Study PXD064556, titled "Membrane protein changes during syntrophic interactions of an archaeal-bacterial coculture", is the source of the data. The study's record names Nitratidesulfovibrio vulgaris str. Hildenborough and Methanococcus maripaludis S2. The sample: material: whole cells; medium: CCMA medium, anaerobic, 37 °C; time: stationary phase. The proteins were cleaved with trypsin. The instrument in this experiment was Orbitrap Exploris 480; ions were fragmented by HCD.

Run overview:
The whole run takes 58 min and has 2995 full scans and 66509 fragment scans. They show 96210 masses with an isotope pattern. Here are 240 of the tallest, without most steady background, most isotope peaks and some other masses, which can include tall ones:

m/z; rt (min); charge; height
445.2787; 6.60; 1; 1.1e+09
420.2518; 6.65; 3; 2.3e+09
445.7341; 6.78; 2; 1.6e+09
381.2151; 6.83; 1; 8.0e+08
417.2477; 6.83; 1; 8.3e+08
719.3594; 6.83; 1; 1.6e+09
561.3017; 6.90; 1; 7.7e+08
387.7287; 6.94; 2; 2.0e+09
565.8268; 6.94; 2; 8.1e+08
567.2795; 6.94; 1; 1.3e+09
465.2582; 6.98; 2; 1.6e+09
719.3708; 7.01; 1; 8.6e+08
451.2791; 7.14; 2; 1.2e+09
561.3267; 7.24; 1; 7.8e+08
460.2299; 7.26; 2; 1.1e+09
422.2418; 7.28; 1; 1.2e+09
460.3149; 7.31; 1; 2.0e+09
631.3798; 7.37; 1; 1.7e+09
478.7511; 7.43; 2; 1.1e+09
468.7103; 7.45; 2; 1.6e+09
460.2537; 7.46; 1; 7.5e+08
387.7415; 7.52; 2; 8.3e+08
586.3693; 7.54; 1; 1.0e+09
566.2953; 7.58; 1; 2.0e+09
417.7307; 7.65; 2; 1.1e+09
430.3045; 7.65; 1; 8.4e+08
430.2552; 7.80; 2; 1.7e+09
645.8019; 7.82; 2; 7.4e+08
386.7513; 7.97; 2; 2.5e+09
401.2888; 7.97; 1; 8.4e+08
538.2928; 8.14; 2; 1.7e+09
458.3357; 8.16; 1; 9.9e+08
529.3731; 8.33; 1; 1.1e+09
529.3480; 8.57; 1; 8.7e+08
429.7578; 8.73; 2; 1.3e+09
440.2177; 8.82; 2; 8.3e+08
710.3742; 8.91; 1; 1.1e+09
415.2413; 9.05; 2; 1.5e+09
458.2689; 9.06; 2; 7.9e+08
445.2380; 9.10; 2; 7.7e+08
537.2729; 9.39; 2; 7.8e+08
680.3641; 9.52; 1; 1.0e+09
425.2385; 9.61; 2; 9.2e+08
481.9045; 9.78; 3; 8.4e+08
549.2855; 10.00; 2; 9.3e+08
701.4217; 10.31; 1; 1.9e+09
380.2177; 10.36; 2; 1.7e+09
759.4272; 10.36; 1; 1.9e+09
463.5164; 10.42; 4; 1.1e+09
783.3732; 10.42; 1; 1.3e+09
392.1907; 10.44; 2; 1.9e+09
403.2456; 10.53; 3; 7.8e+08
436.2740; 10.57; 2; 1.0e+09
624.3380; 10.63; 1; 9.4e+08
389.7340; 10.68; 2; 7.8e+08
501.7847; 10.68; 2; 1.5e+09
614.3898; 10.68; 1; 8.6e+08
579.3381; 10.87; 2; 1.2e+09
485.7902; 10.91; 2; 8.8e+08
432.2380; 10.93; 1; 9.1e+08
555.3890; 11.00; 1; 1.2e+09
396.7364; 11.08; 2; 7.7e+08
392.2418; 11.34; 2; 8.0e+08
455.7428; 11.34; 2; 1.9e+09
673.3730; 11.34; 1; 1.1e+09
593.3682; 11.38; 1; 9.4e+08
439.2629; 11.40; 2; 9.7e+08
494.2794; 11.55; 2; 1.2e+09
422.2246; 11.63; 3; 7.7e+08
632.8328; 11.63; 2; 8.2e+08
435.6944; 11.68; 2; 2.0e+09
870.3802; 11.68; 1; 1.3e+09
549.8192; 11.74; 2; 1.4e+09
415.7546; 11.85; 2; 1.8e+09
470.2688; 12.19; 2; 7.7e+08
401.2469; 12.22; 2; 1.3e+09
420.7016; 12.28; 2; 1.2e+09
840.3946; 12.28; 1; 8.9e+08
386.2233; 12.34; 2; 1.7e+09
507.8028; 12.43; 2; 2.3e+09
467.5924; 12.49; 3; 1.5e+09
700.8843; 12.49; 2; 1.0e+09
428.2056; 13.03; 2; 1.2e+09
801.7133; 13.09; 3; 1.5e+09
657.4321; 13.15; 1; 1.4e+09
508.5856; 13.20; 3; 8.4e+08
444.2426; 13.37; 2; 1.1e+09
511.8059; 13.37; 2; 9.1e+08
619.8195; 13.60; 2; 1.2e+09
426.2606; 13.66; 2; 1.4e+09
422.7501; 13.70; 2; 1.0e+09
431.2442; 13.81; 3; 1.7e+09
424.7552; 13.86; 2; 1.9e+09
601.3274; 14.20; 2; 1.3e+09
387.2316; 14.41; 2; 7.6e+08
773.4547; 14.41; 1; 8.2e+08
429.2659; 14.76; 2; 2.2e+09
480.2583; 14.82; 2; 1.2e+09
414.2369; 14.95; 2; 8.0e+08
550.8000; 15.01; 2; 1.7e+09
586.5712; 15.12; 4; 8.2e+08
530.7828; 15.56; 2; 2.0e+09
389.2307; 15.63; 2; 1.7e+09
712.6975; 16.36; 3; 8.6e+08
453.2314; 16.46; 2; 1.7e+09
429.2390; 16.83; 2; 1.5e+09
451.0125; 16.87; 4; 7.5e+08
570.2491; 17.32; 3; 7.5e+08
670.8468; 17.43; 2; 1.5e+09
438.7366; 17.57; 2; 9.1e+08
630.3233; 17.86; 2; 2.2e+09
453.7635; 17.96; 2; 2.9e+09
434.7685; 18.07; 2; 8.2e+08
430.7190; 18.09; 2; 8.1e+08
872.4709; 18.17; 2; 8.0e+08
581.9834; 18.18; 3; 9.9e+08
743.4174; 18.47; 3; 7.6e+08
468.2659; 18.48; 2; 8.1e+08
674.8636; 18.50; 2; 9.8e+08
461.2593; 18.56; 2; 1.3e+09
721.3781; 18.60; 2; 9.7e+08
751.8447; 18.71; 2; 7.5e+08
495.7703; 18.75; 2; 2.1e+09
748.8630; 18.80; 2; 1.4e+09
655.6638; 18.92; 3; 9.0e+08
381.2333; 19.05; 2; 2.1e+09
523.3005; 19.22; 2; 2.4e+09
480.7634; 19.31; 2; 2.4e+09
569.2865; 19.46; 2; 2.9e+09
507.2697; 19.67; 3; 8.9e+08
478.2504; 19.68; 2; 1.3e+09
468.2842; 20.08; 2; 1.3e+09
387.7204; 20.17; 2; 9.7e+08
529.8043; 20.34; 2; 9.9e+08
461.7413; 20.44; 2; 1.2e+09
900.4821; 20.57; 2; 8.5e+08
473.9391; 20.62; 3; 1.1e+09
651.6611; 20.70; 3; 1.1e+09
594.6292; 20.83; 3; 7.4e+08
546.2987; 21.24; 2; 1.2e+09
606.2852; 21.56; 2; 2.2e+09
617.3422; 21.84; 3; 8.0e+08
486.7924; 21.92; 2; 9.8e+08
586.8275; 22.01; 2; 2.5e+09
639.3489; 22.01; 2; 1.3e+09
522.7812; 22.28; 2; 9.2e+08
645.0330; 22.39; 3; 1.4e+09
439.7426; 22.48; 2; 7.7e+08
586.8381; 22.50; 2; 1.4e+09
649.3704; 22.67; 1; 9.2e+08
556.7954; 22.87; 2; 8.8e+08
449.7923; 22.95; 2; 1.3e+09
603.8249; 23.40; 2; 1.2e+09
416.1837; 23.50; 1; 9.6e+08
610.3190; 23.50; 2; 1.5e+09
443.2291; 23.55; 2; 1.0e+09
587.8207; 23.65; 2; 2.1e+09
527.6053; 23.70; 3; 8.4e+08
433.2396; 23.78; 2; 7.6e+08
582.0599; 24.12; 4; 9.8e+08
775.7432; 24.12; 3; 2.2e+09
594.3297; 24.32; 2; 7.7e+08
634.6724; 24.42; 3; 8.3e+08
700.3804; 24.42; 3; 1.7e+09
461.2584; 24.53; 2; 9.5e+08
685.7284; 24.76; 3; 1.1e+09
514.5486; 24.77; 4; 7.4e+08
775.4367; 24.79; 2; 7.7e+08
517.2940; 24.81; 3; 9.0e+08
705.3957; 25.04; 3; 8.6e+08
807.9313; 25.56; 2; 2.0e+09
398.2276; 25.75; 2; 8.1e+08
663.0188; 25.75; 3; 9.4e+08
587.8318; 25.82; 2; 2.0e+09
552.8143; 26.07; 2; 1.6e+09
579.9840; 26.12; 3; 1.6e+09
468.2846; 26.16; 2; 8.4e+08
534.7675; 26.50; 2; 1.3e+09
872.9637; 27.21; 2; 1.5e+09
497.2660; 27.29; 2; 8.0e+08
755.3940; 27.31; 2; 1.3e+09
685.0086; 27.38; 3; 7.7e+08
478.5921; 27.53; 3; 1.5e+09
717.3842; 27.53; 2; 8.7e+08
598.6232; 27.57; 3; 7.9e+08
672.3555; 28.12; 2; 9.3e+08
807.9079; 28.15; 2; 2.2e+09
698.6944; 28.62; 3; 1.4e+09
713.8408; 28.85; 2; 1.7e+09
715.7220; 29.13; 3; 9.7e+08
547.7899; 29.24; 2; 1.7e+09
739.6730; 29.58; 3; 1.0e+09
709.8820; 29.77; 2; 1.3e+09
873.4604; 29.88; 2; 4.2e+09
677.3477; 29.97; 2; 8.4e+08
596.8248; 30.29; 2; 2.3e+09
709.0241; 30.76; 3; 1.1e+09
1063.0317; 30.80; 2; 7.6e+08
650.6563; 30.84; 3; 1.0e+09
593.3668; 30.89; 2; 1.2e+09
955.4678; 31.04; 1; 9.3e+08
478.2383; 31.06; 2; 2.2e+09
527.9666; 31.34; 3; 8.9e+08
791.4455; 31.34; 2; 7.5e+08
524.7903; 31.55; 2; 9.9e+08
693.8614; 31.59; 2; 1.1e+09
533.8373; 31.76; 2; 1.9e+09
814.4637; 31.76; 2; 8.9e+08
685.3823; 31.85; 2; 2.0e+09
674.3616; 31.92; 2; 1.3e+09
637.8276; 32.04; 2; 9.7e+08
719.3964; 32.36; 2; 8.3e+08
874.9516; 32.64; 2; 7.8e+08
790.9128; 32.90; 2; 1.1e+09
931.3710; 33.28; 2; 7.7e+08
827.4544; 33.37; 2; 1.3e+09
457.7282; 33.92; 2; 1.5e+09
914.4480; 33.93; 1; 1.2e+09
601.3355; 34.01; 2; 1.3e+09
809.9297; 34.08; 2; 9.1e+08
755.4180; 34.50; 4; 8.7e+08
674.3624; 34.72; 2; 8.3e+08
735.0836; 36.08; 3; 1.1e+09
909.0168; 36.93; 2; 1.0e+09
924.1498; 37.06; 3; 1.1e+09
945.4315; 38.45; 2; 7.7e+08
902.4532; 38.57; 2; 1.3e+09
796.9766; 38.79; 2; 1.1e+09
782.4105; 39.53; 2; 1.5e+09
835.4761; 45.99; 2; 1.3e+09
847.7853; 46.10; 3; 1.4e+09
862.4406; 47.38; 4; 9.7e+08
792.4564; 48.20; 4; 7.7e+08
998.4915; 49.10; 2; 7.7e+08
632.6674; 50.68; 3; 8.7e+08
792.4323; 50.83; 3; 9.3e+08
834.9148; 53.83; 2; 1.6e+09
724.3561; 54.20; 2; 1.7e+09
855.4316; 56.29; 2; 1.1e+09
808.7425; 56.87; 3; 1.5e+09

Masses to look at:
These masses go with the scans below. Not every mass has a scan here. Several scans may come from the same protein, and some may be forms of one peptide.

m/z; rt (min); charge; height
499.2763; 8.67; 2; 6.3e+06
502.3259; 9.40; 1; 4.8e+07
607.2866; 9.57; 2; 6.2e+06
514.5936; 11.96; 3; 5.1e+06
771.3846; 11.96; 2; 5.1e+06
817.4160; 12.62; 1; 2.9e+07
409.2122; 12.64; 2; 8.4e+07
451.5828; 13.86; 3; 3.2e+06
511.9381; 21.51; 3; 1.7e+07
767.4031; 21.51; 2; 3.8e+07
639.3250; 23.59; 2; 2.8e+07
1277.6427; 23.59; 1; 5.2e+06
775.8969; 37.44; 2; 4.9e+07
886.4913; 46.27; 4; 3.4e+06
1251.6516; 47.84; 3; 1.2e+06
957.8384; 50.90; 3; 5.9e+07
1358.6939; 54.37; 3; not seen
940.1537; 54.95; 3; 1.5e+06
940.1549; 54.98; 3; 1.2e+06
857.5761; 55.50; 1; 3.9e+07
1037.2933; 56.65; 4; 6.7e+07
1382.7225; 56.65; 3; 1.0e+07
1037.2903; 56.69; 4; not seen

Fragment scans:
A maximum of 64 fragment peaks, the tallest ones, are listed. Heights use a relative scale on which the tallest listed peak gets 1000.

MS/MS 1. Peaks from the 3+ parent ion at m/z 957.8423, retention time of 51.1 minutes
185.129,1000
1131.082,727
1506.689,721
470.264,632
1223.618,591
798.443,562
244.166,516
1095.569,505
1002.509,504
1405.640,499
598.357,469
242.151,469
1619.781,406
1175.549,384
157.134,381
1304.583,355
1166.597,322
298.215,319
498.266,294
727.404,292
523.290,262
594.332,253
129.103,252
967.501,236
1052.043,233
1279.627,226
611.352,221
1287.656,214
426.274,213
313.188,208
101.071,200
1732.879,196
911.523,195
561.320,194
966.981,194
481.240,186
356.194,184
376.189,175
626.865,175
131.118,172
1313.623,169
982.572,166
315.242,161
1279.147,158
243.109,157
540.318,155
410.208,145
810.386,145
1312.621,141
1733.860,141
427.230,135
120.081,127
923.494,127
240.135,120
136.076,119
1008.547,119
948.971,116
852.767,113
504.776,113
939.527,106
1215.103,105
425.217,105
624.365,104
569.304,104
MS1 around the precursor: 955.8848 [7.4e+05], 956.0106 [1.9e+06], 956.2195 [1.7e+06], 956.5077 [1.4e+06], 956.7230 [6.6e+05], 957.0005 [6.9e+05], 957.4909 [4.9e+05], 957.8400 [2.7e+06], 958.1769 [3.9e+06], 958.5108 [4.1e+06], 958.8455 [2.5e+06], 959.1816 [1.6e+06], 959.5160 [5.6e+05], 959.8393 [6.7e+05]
ID: unknown

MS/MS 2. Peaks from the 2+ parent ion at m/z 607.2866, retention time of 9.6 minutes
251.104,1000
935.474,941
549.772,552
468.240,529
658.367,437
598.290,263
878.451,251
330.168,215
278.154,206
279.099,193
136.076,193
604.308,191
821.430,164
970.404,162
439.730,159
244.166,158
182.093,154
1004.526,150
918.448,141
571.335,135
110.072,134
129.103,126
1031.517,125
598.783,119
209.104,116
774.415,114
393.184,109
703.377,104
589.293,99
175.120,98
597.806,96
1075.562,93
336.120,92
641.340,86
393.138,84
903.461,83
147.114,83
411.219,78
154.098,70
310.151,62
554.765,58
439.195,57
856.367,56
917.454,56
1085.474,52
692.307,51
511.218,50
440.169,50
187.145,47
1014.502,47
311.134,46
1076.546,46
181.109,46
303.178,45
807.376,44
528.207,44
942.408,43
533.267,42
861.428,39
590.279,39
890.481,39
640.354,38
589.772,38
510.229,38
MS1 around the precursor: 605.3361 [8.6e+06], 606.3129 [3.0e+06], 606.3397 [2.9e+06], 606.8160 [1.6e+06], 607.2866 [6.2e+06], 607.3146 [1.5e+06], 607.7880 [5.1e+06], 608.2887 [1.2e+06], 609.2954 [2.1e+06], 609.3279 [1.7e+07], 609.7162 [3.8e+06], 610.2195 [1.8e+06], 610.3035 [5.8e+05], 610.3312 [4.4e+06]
ID: DYGGYSGRNPK, secure
Source protein: DNA-binding protein HU, beta subunit, putative (DVU_1864, Q72AX6, Nitratidesulfovibrio vulgaris)
Matched peaks:
a2: 251.104
y9: 935.474
y10^2: 549.772
y9^2: 468.240
y6: 658.367
y8: 878.451
b2: 279.099
immonium Y: 136.076
y7: 821.430
b9: 970.404
y8^2: 439.730
y2: 244.166
y9-NH3: 918.448
y5: 571.335
y1-H2O: 129.103
b3: 336.120
y6-NH3: 641.340
b4: 393.138
y1: 147.114
y7^2: 411.219
b8: 856.367
a9: 942.408
y8-NH3: 861.428
y6-H2O: 640.354

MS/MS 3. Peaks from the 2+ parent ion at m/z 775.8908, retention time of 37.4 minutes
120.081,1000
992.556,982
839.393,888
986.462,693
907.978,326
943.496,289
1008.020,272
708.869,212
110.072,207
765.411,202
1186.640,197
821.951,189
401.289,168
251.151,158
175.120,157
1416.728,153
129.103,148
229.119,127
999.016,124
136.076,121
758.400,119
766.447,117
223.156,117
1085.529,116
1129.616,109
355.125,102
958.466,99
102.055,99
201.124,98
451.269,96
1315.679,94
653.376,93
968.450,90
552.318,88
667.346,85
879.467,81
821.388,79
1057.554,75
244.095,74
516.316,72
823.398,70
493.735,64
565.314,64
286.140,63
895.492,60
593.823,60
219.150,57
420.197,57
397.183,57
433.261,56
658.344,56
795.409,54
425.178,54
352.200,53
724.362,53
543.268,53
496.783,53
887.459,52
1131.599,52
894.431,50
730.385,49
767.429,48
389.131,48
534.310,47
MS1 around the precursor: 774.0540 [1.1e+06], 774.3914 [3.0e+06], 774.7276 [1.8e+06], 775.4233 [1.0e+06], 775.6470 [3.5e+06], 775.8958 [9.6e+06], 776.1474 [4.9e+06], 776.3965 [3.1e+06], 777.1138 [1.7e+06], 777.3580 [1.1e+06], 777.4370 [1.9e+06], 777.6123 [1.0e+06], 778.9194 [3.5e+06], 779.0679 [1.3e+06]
ID: NAYAMLEGLDGQLR, outside chance or HGARYAERGEFTR via the M+1 peak, outside chance
Source protein: Uncharacterized protein (DVU_1032, Q72D97, Nitratidesulfovibrio vulgaris), if the peptide is right
Matched peaks (first sequence):
y1: 175.120
immonium Y: 136.076
immonium E: 102.055
y8: 887.459
y10: 1131.599

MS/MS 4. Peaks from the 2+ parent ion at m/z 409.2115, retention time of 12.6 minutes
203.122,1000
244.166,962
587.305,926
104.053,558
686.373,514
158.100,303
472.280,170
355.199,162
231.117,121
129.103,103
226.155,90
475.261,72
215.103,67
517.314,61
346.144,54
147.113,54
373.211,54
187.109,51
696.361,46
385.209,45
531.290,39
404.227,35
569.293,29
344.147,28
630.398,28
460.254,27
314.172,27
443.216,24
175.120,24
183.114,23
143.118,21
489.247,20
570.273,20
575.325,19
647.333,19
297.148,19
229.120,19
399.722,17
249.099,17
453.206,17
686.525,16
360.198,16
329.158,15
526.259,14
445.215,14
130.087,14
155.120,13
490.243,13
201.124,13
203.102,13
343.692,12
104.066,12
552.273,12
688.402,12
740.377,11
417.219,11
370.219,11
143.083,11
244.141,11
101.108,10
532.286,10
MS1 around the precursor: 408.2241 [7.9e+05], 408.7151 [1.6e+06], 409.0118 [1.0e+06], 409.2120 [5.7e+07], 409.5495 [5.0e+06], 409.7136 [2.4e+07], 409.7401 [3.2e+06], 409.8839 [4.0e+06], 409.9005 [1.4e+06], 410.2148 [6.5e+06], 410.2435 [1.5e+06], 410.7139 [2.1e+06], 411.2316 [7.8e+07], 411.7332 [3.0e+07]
ID: MVDVEPK, secure
Source protein: DNA-binding protein HU, beta subunit, putative (DVU_1864, Q72AX6, Nitratidesulfovibrio vulgaris)
Matched peaks:
a2: 203.122
y2: 244.166
y5: 587.305
immonium M: 104.053
y6: 686.373
y4: 472.280
y3-H2O: 355.199
b2: 231.117
y1-H2O: 129.103
y2-H2O: 226.155
VD internal: 215.103
b3: 346.144
y1: 147.113
y3: 373.211
VD-CO internal: 187.109
y5-H2O: 569.293
DVE internal: 344.147
VDV internal: 314.172
VDVE internal: 443.216
VE internal: 229.120
b4: 445.215
y1-NH3: 130.087
VE-CO internal: 201.124
y6^2: 343.692
a4: 417.219
immonium K: 101.108

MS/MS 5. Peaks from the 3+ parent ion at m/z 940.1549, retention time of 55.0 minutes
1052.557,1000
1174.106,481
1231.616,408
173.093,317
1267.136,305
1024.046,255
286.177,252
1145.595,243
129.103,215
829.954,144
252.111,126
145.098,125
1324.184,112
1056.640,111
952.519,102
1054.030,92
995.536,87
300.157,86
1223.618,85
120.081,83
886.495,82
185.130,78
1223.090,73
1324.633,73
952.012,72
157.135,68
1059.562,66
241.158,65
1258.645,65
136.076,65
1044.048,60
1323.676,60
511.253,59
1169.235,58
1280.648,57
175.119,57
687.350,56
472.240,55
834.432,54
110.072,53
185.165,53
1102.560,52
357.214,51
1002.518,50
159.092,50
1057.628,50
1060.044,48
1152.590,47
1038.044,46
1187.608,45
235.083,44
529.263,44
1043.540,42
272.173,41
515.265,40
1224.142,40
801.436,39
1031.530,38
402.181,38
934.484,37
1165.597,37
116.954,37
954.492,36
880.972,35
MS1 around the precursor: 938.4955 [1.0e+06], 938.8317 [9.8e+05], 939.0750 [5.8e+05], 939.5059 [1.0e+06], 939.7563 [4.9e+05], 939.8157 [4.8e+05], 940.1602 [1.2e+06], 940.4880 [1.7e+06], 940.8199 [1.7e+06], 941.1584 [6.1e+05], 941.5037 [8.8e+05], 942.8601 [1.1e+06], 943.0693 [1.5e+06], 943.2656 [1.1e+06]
ID: TALADGWGGSMIGTELSDILFGTPRPR, secure
Source protein: Carbon monoxide dehydrogenase (cooS, Q72A99, Nitratidesulfovibrio vulgaris)
Matched peaks:
y20^2: 1052.557
y22^2: 1174.106
y23^2: 1231.616
b2: 173.093
y24^2: 1267.136
y19^2: 1024.046
b3: 286.177
y21^2: 1145.595
y15^2: 829.954
a2: 145.098
y25^2 isotope: 1324.184
y9: 1056.640
y17^2 isotope: 952.519
y18^2: 995.536
LAD internal: 300.157
immonium F: 120.081
y16^2: 886.495
AL internal: 185.130
y23-NH3^2: 1223.090
y17^2: 952.012
AL-CO internal: 157.135
y20-NH3^2: 1044.048
y25^2: 1323.676
b6-H2O: 511.253
y1: 175.119
b5: 472.240
b4: 357.214
immonium W: 159.092
b6: 529.263
y20-H2O^2: 1043.540
y2: 272.173
y14^2: 801.436
prec-NH3^3: 934.484
y22-NH3^2: 1165.597

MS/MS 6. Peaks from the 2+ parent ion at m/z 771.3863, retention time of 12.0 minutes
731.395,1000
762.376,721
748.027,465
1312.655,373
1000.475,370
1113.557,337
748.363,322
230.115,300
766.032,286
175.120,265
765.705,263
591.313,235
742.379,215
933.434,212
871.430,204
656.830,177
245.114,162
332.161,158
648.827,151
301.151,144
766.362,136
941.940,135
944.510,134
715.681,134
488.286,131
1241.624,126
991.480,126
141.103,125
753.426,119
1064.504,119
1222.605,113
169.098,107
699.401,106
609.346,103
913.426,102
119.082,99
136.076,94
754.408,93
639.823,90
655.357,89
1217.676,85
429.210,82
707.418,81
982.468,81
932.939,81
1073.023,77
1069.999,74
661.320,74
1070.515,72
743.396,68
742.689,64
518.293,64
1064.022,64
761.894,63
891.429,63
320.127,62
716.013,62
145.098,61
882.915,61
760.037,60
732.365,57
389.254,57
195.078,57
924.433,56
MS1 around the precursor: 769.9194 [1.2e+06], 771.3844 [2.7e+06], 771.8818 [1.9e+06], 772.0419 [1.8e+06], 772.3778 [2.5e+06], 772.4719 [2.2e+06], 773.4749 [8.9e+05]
ID: TQAQLEESHETLR, secure
Source protein: histidine kinase (DVU_0109, Q72FV4, Nitratidesulfovibrio vulgaris)
Matched peaks:
prec-H2O^2: 762.376
y11: 1312.655
y8: 1000.475
y9: 1113.557
b2: 230.115
y1: 175.120
y6: 742.379
y7: 871.430
y11^2: 656.830
b3: 301.151
y10: 1241.624
y5: 655.357
b4: 429.210
y8-H2O: 982.468
y4: 518.293
y3: 389.254

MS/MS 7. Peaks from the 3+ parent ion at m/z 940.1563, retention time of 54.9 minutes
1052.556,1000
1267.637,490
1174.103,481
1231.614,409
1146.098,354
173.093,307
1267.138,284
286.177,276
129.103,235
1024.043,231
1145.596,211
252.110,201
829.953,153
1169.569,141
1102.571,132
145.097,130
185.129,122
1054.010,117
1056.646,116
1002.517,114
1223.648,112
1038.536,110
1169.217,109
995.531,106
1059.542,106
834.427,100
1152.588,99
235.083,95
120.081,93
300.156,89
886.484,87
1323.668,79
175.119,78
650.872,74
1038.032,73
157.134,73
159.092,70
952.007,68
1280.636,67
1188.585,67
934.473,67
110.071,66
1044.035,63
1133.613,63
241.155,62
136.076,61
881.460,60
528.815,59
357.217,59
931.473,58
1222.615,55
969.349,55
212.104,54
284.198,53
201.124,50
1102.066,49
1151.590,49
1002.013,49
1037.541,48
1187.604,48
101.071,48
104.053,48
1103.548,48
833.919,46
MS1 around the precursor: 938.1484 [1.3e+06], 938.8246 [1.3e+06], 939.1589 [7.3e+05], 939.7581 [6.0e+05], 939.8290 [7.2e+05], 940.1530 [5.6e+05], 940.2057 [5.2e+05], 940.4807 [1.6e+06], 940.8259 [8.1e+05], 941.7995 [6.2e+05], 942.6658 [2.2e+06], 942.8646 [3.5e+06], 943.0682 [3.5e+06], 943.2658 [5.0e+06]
Same precursor as scan 5 and at about the same time. Recurring here: scan 5's y18^2, y19^2, y20^2, y21^2, y22^2, y23^2, y24^2 and y25^2.
ID: TALADGWGGSMIGTELSDILFGTPRPR, secure
Source protein: Carbon monoxide dehydrogenase (cooS, Q72A99, Nitratidesulfovibrio vulgaris)
Matched peaks:
y20^2: 1052.556
y24^2 isotope: 1267.637
y22^2: 1174.103
y23^2: 1231.614
y21^2 isotope: 1146.098
b2: 173.093
y24^2: 1267.138
b3: 286.177
y19^2: 1024.043
y21^2: 1145.596
y15^2: 829.953
a2: 145.097
AL internal: 185.129
y9: 1056.646
y18^2: 995.531
immonium F: 120.081
LAD internal: 300.156
y16^2: 886.484
y25^2: 1323.668
y1: 175.119
AL-CO internal: 157.134
immonium W: 159.092
y17^2: 952.007
prec-NH3^3: 934.473
y20-NH3^2: 1044.035
y9^2: 528.815
b4: 357.217
y23-H2O^2: 1222.615
LS internal: 201.124
immonium M: 104.053

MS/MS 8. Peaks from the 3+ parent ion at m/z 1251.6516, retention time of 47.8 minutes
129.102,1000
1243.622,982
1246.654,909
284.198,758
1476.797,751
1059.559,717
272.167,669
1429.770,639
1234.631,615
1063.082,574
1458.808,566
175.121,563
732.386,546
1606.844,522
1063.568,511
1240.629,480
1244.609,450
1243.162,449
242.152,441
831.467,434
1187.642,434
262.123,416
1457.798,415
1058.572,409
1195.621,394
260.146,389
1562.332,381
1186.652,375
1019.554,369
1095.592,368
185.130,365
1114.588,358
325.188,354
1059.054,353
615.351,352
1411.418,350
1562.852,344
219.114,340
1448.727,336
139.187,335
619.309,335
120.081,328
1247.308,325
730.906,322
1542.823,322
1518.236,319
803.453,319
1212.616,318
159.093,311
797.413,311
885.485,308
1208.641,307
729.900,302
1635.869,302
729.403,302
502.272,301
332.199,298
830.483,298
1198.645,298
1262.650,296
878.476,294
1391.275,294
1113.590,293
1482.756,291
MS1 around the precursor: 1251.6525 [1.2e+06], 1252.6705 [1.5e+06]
ID: no peptide assigned

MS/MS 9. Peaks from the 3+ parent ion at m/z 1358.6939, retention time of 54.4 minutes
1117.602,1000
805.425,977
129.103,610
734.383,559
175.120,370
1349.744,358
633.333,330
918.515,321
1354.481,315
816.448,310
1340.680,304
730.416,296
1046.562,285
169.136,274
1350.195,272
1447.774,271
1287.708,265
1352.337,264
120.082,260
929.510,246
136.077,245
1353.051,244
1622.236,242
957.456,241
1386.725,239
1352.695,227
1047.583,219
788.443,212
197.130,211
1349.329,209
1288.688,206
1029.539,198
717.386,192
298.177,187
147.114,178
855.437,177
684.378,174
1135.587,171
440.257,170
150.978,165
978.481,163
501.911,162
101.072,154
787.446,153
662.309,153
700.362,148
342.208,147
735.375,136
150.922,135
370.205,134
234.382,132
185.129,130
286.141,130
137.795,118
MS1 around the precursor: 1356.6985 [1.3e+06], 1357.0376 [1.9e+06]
ID: no reliable match

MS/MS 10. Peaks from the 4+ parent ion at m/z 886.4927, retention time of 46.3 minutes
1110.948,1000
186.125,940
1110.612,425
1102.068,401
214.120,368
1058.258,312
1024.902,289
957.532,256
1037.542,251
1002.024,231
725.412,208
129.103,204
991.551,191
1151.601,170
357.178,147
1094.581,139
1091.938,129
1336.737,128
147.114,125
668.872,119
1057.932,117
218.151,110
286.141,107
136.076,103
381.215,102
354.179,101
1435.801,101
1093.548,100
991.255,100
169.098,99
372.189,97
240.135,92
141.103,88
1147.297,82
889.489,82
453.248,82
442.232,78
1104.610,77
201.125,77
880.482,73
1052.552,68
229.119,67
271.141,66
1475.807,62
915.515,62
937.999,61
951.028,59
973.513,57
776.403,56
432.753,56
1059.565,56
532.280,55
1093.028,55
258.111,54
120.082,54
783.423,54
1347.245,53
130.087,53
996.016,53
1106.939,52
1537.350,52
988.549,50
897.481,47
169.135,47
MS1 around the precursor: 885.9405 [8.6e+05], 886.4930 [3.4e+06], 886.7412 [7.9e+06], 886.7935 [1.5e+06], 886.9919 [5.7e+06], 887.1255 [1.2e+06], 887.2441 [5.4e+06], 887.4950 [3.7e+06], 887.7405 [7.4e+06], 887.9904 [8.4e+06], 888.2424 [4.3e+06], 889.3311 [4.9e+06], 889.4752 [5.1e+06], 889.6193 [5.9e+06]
ID: NVGTVTTPVTLRPLVSDLDDLPFIDRDIVYAK, probable
Source protein: B12 binding domain protein/radical SAM domain protein (DVU_3016, Q726U0, Nitratidesulfovibrio vulgaris)
Matched peaks:
y30^3 isotope: 1110.948
a2: 186.125
y30^3: 1110.612
b2: 214.120
y27^3: 1024.902
y25^3: 957.532
y12^2: 725.412
y1-H2O: 129.103
y11: 1336.737
y1: 147.114
y11^2: 668.872
y2: 218.151
immonium Y: 136.076
y3: 381.215
b4-H2O: 354.179
y25^2: 1435.801
b4: 372.189
b5-H2O: 453.248
y2-NH3: 201.125
DL internal: 229.119
b3: 271.141
y7^2: 432.753
immonium F: 120.082
y1-NH3: 130.087

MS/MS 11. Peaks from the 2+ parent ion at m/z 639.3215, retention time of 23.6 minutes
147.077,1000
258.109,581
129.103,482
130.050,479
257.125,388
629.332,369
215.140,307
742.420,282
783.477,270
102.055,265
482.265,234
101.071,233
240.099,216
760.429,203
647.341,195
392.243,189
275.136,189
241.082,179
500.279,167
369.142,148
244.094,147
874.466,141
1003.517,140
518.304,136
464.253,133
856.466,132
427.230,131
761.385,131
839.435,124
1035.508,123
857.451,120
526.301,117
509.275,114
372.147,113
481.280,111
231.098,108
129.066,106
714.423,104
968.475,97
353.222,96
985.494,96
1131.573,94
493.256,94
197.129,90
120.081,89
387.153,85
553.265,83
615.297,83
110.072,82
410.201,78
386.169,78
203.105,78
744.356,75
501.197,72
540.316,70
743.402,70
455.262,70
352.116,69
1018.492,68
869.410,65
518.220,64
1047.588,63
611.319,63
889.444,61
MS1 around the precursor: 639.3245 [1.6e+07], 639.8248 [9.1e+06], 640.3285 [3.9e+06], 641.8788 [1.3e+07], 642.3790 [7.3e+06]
ID: ELKEFLNEQQ, probable
Source protein: DNA-binding protein HU, beta subunit, putative (DVU_1864, Q72AX6, Nitratidesulfovibrio vulgaris)
Matched peaks:
y1: 147.077
y2-NH3: 258.109
y1-NH3: 130.050
y2-H2O: 257.125
b5-H2O: 629.332
a2: 215.140
b6-H2O: 742.420
a1: 102.055
b4-H2O: 482.265
immonium Q: 101.071
b6: 760.429
b5: 647.341
y2: 275.136
b4: 500.279
NE internal: 244.094
b7: 874.466
b8: 1003.517
b7-H2O: 856.466
y8: 1035.508
b7-NH3: 857.451
y1-H2O: 129.066
b3-H2O: 353.222
b8-H2O: 985.494
b9: 1131.573
b8-H2O^2: 493.256
immonium F: 120.081
y3-NH3: 387.153
y3-H2O: 386.169
y4-NH3: 501.197
b6-NH3: 743.402
y8-NH3: 1018.492
y4: 518.220

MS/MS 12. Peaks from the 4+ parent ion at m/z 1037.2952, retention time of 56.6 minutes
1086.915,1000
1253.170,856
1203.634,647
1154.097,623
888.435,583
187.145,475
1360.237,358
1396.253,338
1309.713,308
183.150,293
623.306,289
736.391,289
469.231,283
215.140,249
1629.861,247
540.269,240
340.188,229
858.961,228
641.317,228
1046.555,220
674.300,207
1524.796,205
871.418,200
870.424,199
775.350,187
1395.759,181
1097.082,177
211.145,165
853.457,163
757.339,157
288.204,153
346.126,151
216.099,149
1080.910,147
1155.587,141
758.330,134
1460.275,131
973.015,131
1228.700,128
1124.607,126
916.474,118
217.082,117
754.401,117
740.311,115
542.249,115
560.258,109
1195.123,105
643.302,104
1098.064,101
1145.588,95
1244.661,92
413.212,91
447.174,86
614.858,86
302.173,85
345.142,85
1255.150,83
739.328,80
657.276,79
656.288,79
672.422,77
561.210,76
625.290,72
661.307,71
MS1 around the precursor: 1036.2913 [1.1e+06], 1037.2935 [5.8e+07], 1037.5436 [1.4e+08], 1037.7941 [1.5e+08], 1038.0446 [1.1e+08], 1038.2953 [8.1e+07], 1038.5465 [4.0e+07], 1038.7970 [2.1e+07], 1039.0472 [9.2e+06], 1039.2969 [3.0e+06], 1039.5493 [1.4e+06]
ID: TLSEETNIPIEEATIVVNTFIDNMKDSLLAGDRVEIR, secure
Source protein: DNA-binding protein HU, beta subunit, putative (DVU_1864, Q72AX6, Nitratidesulfovibrio vulgaris)
Matched peaks:
y29^3: 1086.915
y22^2: 1253.170
y21^2: 1203.634
y20^2: 1154.097
b8: 888.435
a2: 187.145
y24^2: 1360.237
y25^2 isotope: 1396.253
y23^2: 1309.713
IP-CO internal: 183.150
PIEE internal: 469.231
b2: 215.140
y29^2: 1629.861
PIEEA internal: 540.269
PIE internal: 340.188
y15^2: 858.961
PIEEAT internal: 641.317
y18^2: 1046.555
y27^2: 1524.796
b8-NH3: 871.418
b8-H2O: 870.424
b7: 775.350
y25^2: 1395.759
y19^2: 1097.082
IP internal: 211.145
b7-H2O: 757.339
y2: 288.204
SEE internal: 346.126
TN internal: 216.099
b7-NH3: 758.330
y26^2: 1460.275
y17^2: 973.015
y11: 1228.700
y30^3: 1124.607
y16^2: 916.474
SE internal: 217.082
b5-H2O: 542.249
b5: 560.258
y21-NH3^2: 1195.123
b6-H2O: 643.302
y20-NH3^2: 1145.588
y22-NH3^2: 1244.661
SEET internal: 447.174
y11^2: 614.858
b3: 302.173
ETN internal: 345.142
y5: 672.422
b6: 661.307

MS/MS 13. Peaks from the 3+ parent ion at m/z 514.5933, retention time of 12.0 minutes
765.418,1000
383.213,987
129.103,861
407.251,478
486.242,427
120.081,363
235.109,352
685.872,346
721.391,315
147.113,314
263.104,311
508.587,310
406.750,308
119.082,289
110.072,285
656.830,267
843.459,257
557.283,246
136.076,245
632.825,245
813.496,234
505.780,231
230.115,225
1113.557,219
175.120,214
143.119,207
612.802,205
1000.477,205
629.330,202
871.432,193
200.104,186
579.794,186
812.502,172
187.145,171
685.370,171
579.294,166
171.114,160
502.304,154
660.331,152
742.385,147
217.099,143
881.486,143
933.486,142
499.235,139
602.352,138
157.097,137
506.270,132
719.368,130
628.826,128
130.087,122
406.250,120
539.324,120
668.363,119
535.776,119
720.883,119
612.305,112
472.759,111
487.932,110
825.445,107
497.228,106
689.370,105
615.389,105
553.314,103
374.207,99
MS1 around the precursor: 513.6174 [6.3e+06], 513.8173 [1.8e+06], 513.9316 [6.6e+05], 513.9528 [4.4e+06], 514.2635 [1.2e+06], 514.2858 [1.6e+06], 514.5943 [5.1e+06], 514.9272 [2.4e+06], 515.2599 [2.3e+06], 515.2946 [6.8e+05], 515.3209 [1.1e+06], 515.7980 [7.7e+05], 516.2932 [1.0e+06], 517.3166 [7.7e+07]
The same neutral mass as scan 6, in a different charge state and at about the same time. Shared peaks include scan 6's b2, y1, y6, y7, y8, y9 and y11^2.
ID: TQAQLEESHETLR, secure
Source protein: histidine kinase (DVU_0109, Q72FV4, Nitratidesulfovibrio vulgaris)
Matched peaks:
prec-H2O^3: 508.587
immonium H: 110.072
y11^2: 656.830
y9^2: 557.283
b2: 230.115
y9: 1113.557
y1: 175.120
y10-NH3^2: 612.802
y8: 1000.477
y7: 871.432
y6: 742.385
y10-H2O^2: 612.305

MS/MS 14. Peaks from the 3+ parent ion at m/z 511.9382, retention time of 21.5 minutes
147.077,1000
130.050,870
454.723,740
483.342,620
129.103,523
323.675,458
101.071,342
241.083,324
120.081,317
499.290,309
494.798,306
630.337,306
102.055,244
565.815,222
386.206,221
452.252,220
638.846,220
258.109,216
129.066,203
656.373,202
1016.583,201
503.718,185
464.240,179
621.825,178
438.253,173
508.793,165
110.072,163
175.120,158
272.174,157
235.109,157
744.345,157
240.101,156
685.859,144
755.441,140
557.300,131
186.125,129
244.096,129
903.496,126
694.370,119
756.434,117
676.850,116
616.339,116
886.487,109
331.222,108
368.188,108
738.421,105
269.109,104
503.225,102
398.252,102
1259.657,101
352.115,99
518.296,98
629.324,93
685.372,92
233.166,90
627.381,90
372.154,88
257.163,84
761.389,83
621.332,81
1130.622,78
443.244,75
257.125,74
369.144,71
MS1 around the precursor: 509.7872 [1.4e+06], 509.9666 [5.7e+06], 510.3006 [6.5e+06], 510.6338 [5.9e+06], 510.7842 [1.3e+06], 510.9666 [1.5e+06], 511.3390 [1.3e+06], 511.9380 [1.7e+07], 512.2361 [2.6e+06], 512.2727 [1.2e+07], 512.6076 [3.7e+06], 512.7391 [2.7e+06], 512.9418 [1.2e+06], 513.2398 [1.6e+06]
Against scan 11, this peptide measures about 256.16 Da heavier. The peaks in common include scan 11's y1. Shifted by that mass: scan 11's b4 to 756.434 (b7 here), b5 to 903.496 (b8 here), b6 to 1016.583 (b9 here), b7 to 1130.622 (b10 here), b8 to 1259.657 (b11 here).
ID: AGKELKEFLNEQQ, secure
Source protein: DNA-binding protein HU, beta subunit, putative (DVU_1864, Q72AX6, Nitratidesulfovibrio vulgaris)
Matched peaks:
y1: 147.077
y1-NH3: 130.050
a2: 101.071
immonium F: 120.081
b5: 499.290
b11^2: 630.337
immonium E: 102.055
b10^2: 565.815
b4: 386.206
b8^2: 452.252
y2-NH3: 258.109
b2: 129.066
b9: 1016.583
b11-NH3^2: 621.825
b9^2: 508.793
b12-NH3^2: 685.859
b10-NH3^2: 557.300
GK internal: 186.125
NE internal: 244.096
b8: 903.496
b12^2: 694.370
b7: 756.434
b7-H2O: 738.421
b11: 1259.657
LKEF internal: 518.296
b6: 627.381
NEQ internal: 372.154
b3: 257.163
b11-H2O^2: 621.332
b10: 1130.622
b8-H2O^2: 443.244
y2-H2O: 257.125

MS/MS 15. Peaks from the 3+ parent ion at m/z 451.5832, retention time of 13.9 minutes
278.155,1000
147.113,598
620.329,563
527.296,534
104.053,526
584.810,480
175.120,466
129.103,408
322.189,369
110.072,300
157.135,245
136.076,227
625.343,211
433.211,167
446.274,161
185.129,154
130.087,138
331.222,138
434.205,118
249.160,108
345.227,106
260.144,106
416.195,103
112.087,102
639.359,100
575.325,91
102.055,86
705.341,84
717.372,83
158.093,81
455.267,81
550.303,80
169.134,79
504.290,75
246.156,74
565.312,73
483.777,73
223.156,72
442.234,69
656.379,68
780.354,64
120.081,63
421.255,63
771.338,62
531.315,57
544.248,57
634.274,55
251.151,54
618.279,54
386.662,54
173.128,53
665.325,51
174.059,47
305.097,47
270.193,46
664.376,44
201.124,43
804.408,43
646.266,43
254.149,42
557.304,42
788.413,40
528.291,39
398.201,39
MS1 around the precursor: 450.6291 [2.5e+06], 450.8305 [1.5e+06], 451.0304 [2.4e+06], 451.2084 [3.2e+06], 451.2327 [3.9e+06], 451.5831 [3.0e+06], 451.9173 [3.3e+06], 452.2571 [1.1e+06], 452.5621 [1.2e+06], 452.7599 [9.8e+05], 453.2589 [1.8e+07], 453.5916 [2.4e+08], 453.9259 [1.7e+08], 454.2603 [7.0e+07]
ID: IADSGPGVPIDRR, secure
Source protein: histidine kinase (DVU_0109, Q72FV4, Nitratidesulfovibrio vulgaris)
Matched peaks:
y12^2: 620.329
y10^2: 527.296
y11^2: 584.810
y1: 175.120
a2: 157.135
b2: 185.129
y2: 331.222
immonium R-NH3: 112.087
y5-NH3: 639.359
y1-NH3: 158.093
y8^2: 455.267
y9^2: 483.777
PGV internal: 254.149
Further peaks fit a co-eluting peptide: HILGEDDETVAR (3+), giving y2 246.156, b2 251.151, y3 345.227, b4 421.255, y4 446.274, b5 550.303, b6 665.325, b7 780.354

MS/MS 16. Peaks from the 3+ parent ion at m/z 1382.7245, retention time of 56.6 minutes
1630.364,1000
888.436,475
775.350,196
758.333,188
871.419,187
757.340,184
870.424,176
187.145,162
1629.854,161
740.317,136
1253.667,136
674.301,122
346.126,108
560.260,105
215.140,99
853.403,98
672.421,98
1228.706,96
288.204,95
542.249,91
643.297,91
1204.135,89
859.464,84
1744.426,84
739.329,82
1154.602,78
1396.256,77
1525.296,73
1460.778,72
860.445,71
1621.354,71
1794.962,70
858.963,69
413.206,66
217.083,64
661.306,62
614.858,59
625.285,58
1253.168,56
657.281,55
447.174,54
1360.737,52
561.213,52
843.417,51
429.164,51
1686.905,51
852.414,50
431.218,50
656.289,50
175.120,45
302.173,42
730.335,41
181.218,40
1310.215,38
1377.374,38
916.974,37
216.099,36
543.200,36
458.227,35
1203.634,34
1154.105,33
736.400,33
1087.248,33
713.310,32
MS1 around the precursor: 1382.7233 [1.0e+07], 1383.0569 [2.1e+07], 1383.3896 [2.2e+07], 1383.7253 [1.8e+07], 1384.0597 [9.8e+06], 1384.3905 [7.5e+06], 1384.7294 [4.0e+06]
Same neutral mass as scan 12, in a different charge state and at about the same time. Recurring here: scan 12's y5, y11, y11^2, y15^2, y20^2, y21^2, y22^2 and y29^2.
ID: TLSEETNIPIEEATIVVNTFIDNMKDSLLAGDRVEIR, probable
Source protein: DNA-binding protein HU, beta subunit, putative (DVU_1864, Q72AX6, Nitratidesulfovibrio vulgaris)
Matched peaks:
b8: 888.436
b7: 775.350
b7-H2O: 757.340
b8-H2O: 870.424
a2: 187.145
y29^2: 1629.854
y22^2 isotope: 1253.667
SEE internal: 346.126
b5: 560.260
b2: 215.140
y5: 672.421
y11: 1228.706
y2: 288.204
b5-H2O: 542.249
b6-H2O: 643.297
y21^2 isotope: 1204.135
y15^2 isotope: 859.464
y20^2 isotope: 1154.602
a8: 860.445
y29-NH3^2: 1621.354
y15^2: 858.963
b4-H2O: 413.206
SE internal: 217.083
b6: 661.306
y11^2: 614.858
y22^2: 1253.168
SEET internal: 447.174
b4: 431.218
y1: 175.120
b3: 302.173
TN internal: 216.099
ETNI internal: 458.227
y21^2: 1203.634
y20^2: 1154.105

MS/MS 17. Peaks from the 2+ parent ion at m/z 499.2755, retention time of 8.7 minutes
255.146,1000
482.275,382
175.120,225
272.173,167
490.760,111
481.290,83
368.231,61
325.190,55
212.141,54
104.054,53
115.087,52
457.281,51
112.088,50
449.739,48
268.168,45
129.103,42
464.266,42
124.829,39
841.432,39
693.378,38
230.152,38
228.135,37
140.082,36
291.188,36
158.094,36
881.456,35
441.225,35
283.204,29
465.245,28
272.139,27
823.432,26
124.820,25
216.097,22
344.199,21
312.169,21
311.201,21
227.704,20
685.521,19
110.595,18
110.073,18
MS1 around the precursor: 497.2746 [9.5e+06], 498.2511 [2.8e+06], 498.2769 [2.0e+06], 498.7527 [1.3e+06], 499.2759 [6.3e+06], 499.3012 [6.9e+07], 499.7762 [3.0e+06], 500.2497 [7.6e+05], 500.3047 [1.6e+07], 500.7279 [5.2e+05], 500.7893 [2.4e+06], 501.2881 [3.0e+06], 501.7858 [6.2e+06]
ID: no confident match

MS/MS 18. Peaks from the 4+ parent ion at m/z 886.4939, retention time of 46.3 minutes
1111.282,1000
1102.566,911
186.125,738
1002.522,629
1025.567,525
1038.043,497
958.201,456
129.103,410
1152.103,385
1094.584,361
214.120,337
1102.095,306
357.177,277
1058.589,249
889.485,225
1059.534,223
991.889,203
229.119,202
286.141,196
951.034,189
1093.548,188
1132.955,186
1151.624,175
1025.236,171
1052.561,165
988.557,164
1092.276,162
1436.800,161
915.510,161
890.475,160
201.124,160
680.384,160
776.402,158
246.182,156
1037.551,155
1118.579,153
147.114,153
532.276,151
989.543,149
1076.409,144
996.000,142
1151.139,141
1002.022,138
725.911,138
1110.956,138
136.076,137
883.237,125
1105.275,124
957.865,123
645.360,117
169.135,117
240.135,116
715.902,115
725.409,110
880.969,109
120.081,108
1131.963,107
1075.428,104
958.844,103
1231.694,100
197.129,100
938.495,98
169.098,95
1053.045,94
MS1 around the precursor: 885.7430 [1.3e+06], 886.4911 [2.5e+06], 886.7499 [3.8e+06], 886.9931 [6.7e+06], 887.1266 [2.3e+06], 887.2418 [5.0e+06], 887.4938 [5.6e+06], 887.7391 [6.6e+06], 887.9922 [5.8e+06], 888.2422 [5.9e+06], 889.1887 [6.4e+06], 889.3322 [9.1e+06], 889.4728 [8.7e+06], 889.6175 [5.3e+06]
The same precursor as scan 10 and at about the same time. Shared peaks include scan 10's b2, y1 and y12^2.
ID: NVGTVTTPVTLRPLVSDLDDLPFIDRDIVYAK, uncertain
Source protein: B12 binding domain protein/radical SAM domain protein (DVU_3016, Q726U0, Nitratidesulfovibrio vulgaris), if the peptide is right
Matched peaks:
a2: 186.125
y1-H2O: 129.103
b2: 214.120
b31^3: 1132.955
y2-NH3: 201.124
y1: 147.114
y12^2 isotope: 725.911
immonium Y: 136.076
y12^2: 725.409
immonium F: 120.081
Further peaks fit a co-eluting peptide: VEEGSKIFVEKLASEAGSEIVIDKVLMLGGGDVK (4+), giving b2 229.119, y2 246.182, y6 532.276, y7 645.360, y8 776.402, y9 889.485, b10 1118.579

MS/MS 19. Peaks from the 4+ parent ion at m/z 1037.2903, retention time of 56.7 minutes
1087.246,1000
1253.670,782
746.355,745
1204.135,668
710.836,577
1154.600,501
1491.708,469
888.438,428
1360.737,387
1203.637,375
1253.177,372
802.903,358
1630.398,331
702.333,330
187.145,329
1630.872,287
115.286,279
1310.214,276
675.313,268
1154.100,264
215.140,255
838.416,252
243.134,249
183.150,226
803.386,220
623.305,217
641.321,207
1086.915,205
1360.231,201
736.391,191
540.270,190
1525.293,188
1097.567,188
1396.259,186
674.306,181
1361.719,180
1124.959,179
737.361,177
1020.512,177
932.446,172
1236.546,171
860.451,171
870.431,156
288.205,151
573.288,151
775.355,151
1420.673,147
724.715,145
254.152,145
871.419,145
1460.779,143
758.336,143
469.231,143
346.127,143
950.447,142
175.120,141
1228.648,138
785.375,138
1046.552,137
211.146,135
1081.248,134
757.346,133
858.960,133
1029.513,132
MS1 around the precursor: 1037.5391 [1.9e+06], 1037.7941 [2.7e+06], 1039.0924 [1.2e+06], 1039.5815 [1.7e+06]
Same neutral mass as scan 16, in a different charge state and at about the same time. The peaks in common include scan 16's b7, b8, y1, y2, y15^2, y20^2, y21^2 and y22^2.
ID: TLSEETNIPIEEATIVVNTFIDNMKDSLLAGDRVEIR, probable
Source protein: DNA-binding protein HU, beta subunit, putative (DVU_1864, Q72AX6, Nitratidesulfovibrio vulgaris)
Matched peaks:
y22^2 isotope: 1253.670
y21^2 isotope: 1204.135
y20^2 isotope: 1154.600
b8: 888.438
y24^2 isotope: 1360.737
y21^2: 1203.637
y22^2: 1253.177
a2: 187.145
y20^2: 1154.100
b2: 215.140
PIEEAT internal: 641.321
y29^3: 1086.915
y24^2: 1360.231
PIEEA internal: 540.270
b8-H2O: 870.431
y2: 288.205
b7: 775.355
b8-NH3: 871.419
PIEE internal: 469.231
SEE internal: 346.127
y1: 175.120
y18^2: 1046.552
b7-H2O: 757.346
y15^2: 858.960

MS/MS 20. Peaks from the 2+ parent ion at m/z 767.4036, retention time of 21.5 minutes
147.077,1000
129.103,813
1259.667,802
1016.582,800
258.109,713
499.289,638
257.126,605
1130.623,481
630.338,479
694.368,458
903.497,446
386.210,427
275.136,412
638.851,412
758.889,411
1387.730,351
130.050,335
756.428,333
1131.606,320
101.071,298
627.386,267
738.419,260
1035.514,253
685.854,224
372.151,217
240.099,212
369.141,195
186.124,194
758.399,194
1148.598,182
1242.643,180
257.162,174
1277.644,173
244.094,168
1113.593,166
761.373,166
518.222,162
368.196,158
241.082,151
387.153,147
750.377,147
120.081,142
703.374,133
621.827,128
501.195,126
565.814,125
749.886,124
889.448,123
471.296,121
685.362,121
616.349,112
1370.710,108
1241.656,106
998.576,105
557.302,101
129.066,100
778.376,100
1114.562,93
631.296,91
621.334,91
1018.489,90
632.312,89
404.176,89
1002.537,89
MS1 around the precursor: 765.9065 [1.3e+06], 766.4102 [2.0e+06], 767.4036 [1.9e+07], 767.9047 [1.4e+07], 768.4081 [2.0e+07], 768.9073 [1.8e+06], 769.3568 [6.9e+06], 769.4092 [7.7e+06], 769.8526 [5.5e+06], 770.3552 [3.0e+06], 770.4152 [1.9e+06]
The same neutral mass as scan 14, in a different charge state and at about the same time. Recurring here: that scan's b8, b9, b10, b10^2, b11, b11^2, b12^2 and y1.
ID: AGKELKEFLNEQQ, secure
Source protein: DNA-binding protein HU, beta subunit, putative (DVU_1864, Q72AX6, Nitratidesulfovibrio vulgaris)
Matched peaks:
y1: 147.077
b11: 1259.667
b9: 1016.582
y2-NH3: 258.109
b5: 499.289
y2-H2O: 257.126
b10: 1130.623
b11^2: 630.338
b12^2: 694.368
b8: 903.497
y2: 275.136
prec-NH3^2: 758.889
b12: 1387.730
y1-NH3: 130.050
b7: 756.428
a2: 101.071
b6: 627.386
b7-H2O: 738.419
y8: 1035.514
b12-NH3^2: 685.854
NEQ internal: 372.151
GK internal: 186.124
prec-H2O^2: 758.399
y9: 1148.598
b11-NH3: 1242.643
b3: 257.162
y10: 1277.644
NE internal: 244.094
b10-NH3: 1113.593
y4: 518.222
b4-H2O: 368.196
y3-NH3: 387.153
immonium F: 120.081
y11^2: 703.374
b11-NH3^2: 621.827
y4-NH3: 501.195
b10^2: 565.814
a5: 471.296
b12-H2O^2: 685.362
b12-NH3: 1370.710
b11-H2O: 1241.656
b9-H2O: 998.576
b10-NH3^2: 557.302
b2: 129.066
y6: 778.376
b11-H2O^2: 621.334
y8-NH3: 1018.489
y3: 404.176

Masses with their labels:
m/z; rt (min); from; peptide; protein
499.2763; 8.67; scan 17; unknown; -
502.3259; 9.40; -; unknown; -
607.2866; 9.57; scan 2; DYGGYSGRNPK; DNA-binding protein HU, beta subunit, putative (Q72AX6)
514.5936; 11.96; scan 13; TQAQLEESHETLR; histidine kinase (Q72FV4)
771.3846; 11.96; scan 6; TQAQLEESHETLR; histidine kinase (Q72FV4)
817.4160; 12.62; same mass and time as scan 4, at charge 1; MVDVEPK; DNA-binding protein HU, beta subunit, putative (Q72AX6)
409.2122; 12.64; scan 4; MVDVEPK; DNA-binding protein HU, beta subunit, putative (Q72AX6)
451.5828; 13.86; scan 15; IADSGPGVPIDRR; histidine kinase (Q72FV4)
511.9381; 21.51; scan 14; AGKELKEFLNEQQ; DNA-binding protein HU, beta subunit, putative (Q72AX6)
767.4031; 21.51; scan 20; AGKELKEFLNEQQ; DNA-binding protein HU, beta subunit, putative (Q72AX6)
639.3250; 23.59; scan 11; ELKEFLNEQQ; DNA-binding protein HU, beta subunit, putative (Q72AX6)
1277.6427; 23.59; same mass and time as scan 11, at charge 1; ELKEFLNEQQ; DNA-binding protein HU, beta subunit, putative (Q72AX6)
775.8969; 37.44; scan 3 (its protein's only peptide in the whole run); NAYAMLEGLDGQLR (only a guess); Uncharacterized protein (Q72D97), if the peptide is right (rests on one peptide)
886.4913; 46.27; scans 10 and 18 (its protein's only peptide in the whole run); NVGTVTTPVTLRPLVSDLDDLPFIDRDIVYAK; B12 binding domain protein/radical SAM domain protein (Q726U0) (rests on one peptide)
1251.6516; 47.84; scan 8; unknown; -
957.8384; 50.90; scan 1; unknown; -
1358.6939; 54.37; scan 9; unknown; -
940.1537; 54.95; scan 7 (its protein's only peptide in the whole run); TALADGWGGSMIGTELSDILFGTPRPR; cooS (rests on one peptide)
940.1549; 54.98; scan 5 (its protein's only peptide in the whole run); TALADGWGGSMIGTELSDILFGTPRPR; cooS (rests on one peptide)
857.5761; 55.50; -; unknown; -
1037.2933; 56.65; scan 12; TLSEETNIPIEEATIVVNTFIDNMKDSLLAGDRVEIR; DNA-binding protein HU, beta subunit, putative (Q72AX6)
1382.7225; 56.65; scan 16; TLSEETNIPIEEATIVVNTFIDNMKDSLLAGDRVEIR; DNA-binding protein HU, beta subunit, putative (Q72AX6)
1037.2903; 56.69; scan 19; TLSEETNIPIEEATIVVNTFIDNMKDSLLAGDRVEIR; DNA-binding protein HU, beta subunit, putative (Q72AX6)

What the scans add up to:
- Scans 2, 4, 11, 12, 14, 16, 19 and 20: 5 peptides of DNA-binding protein HU, beta subunit, putative (DVU_1864, Q72AX6, Nitratidesulfovibrio vulgaris). These scans cover residues 9-45, 54-64, 68-74 and 81-93 of its 93 residues.
- Scans 6, 13 and 15: 2 peptides of histidine kinase (DVU_0109, Q72FV4, Nitratidesulfovibrio vulgaris). These scans cover residues 165-177 and 338-350 of its 410 residues.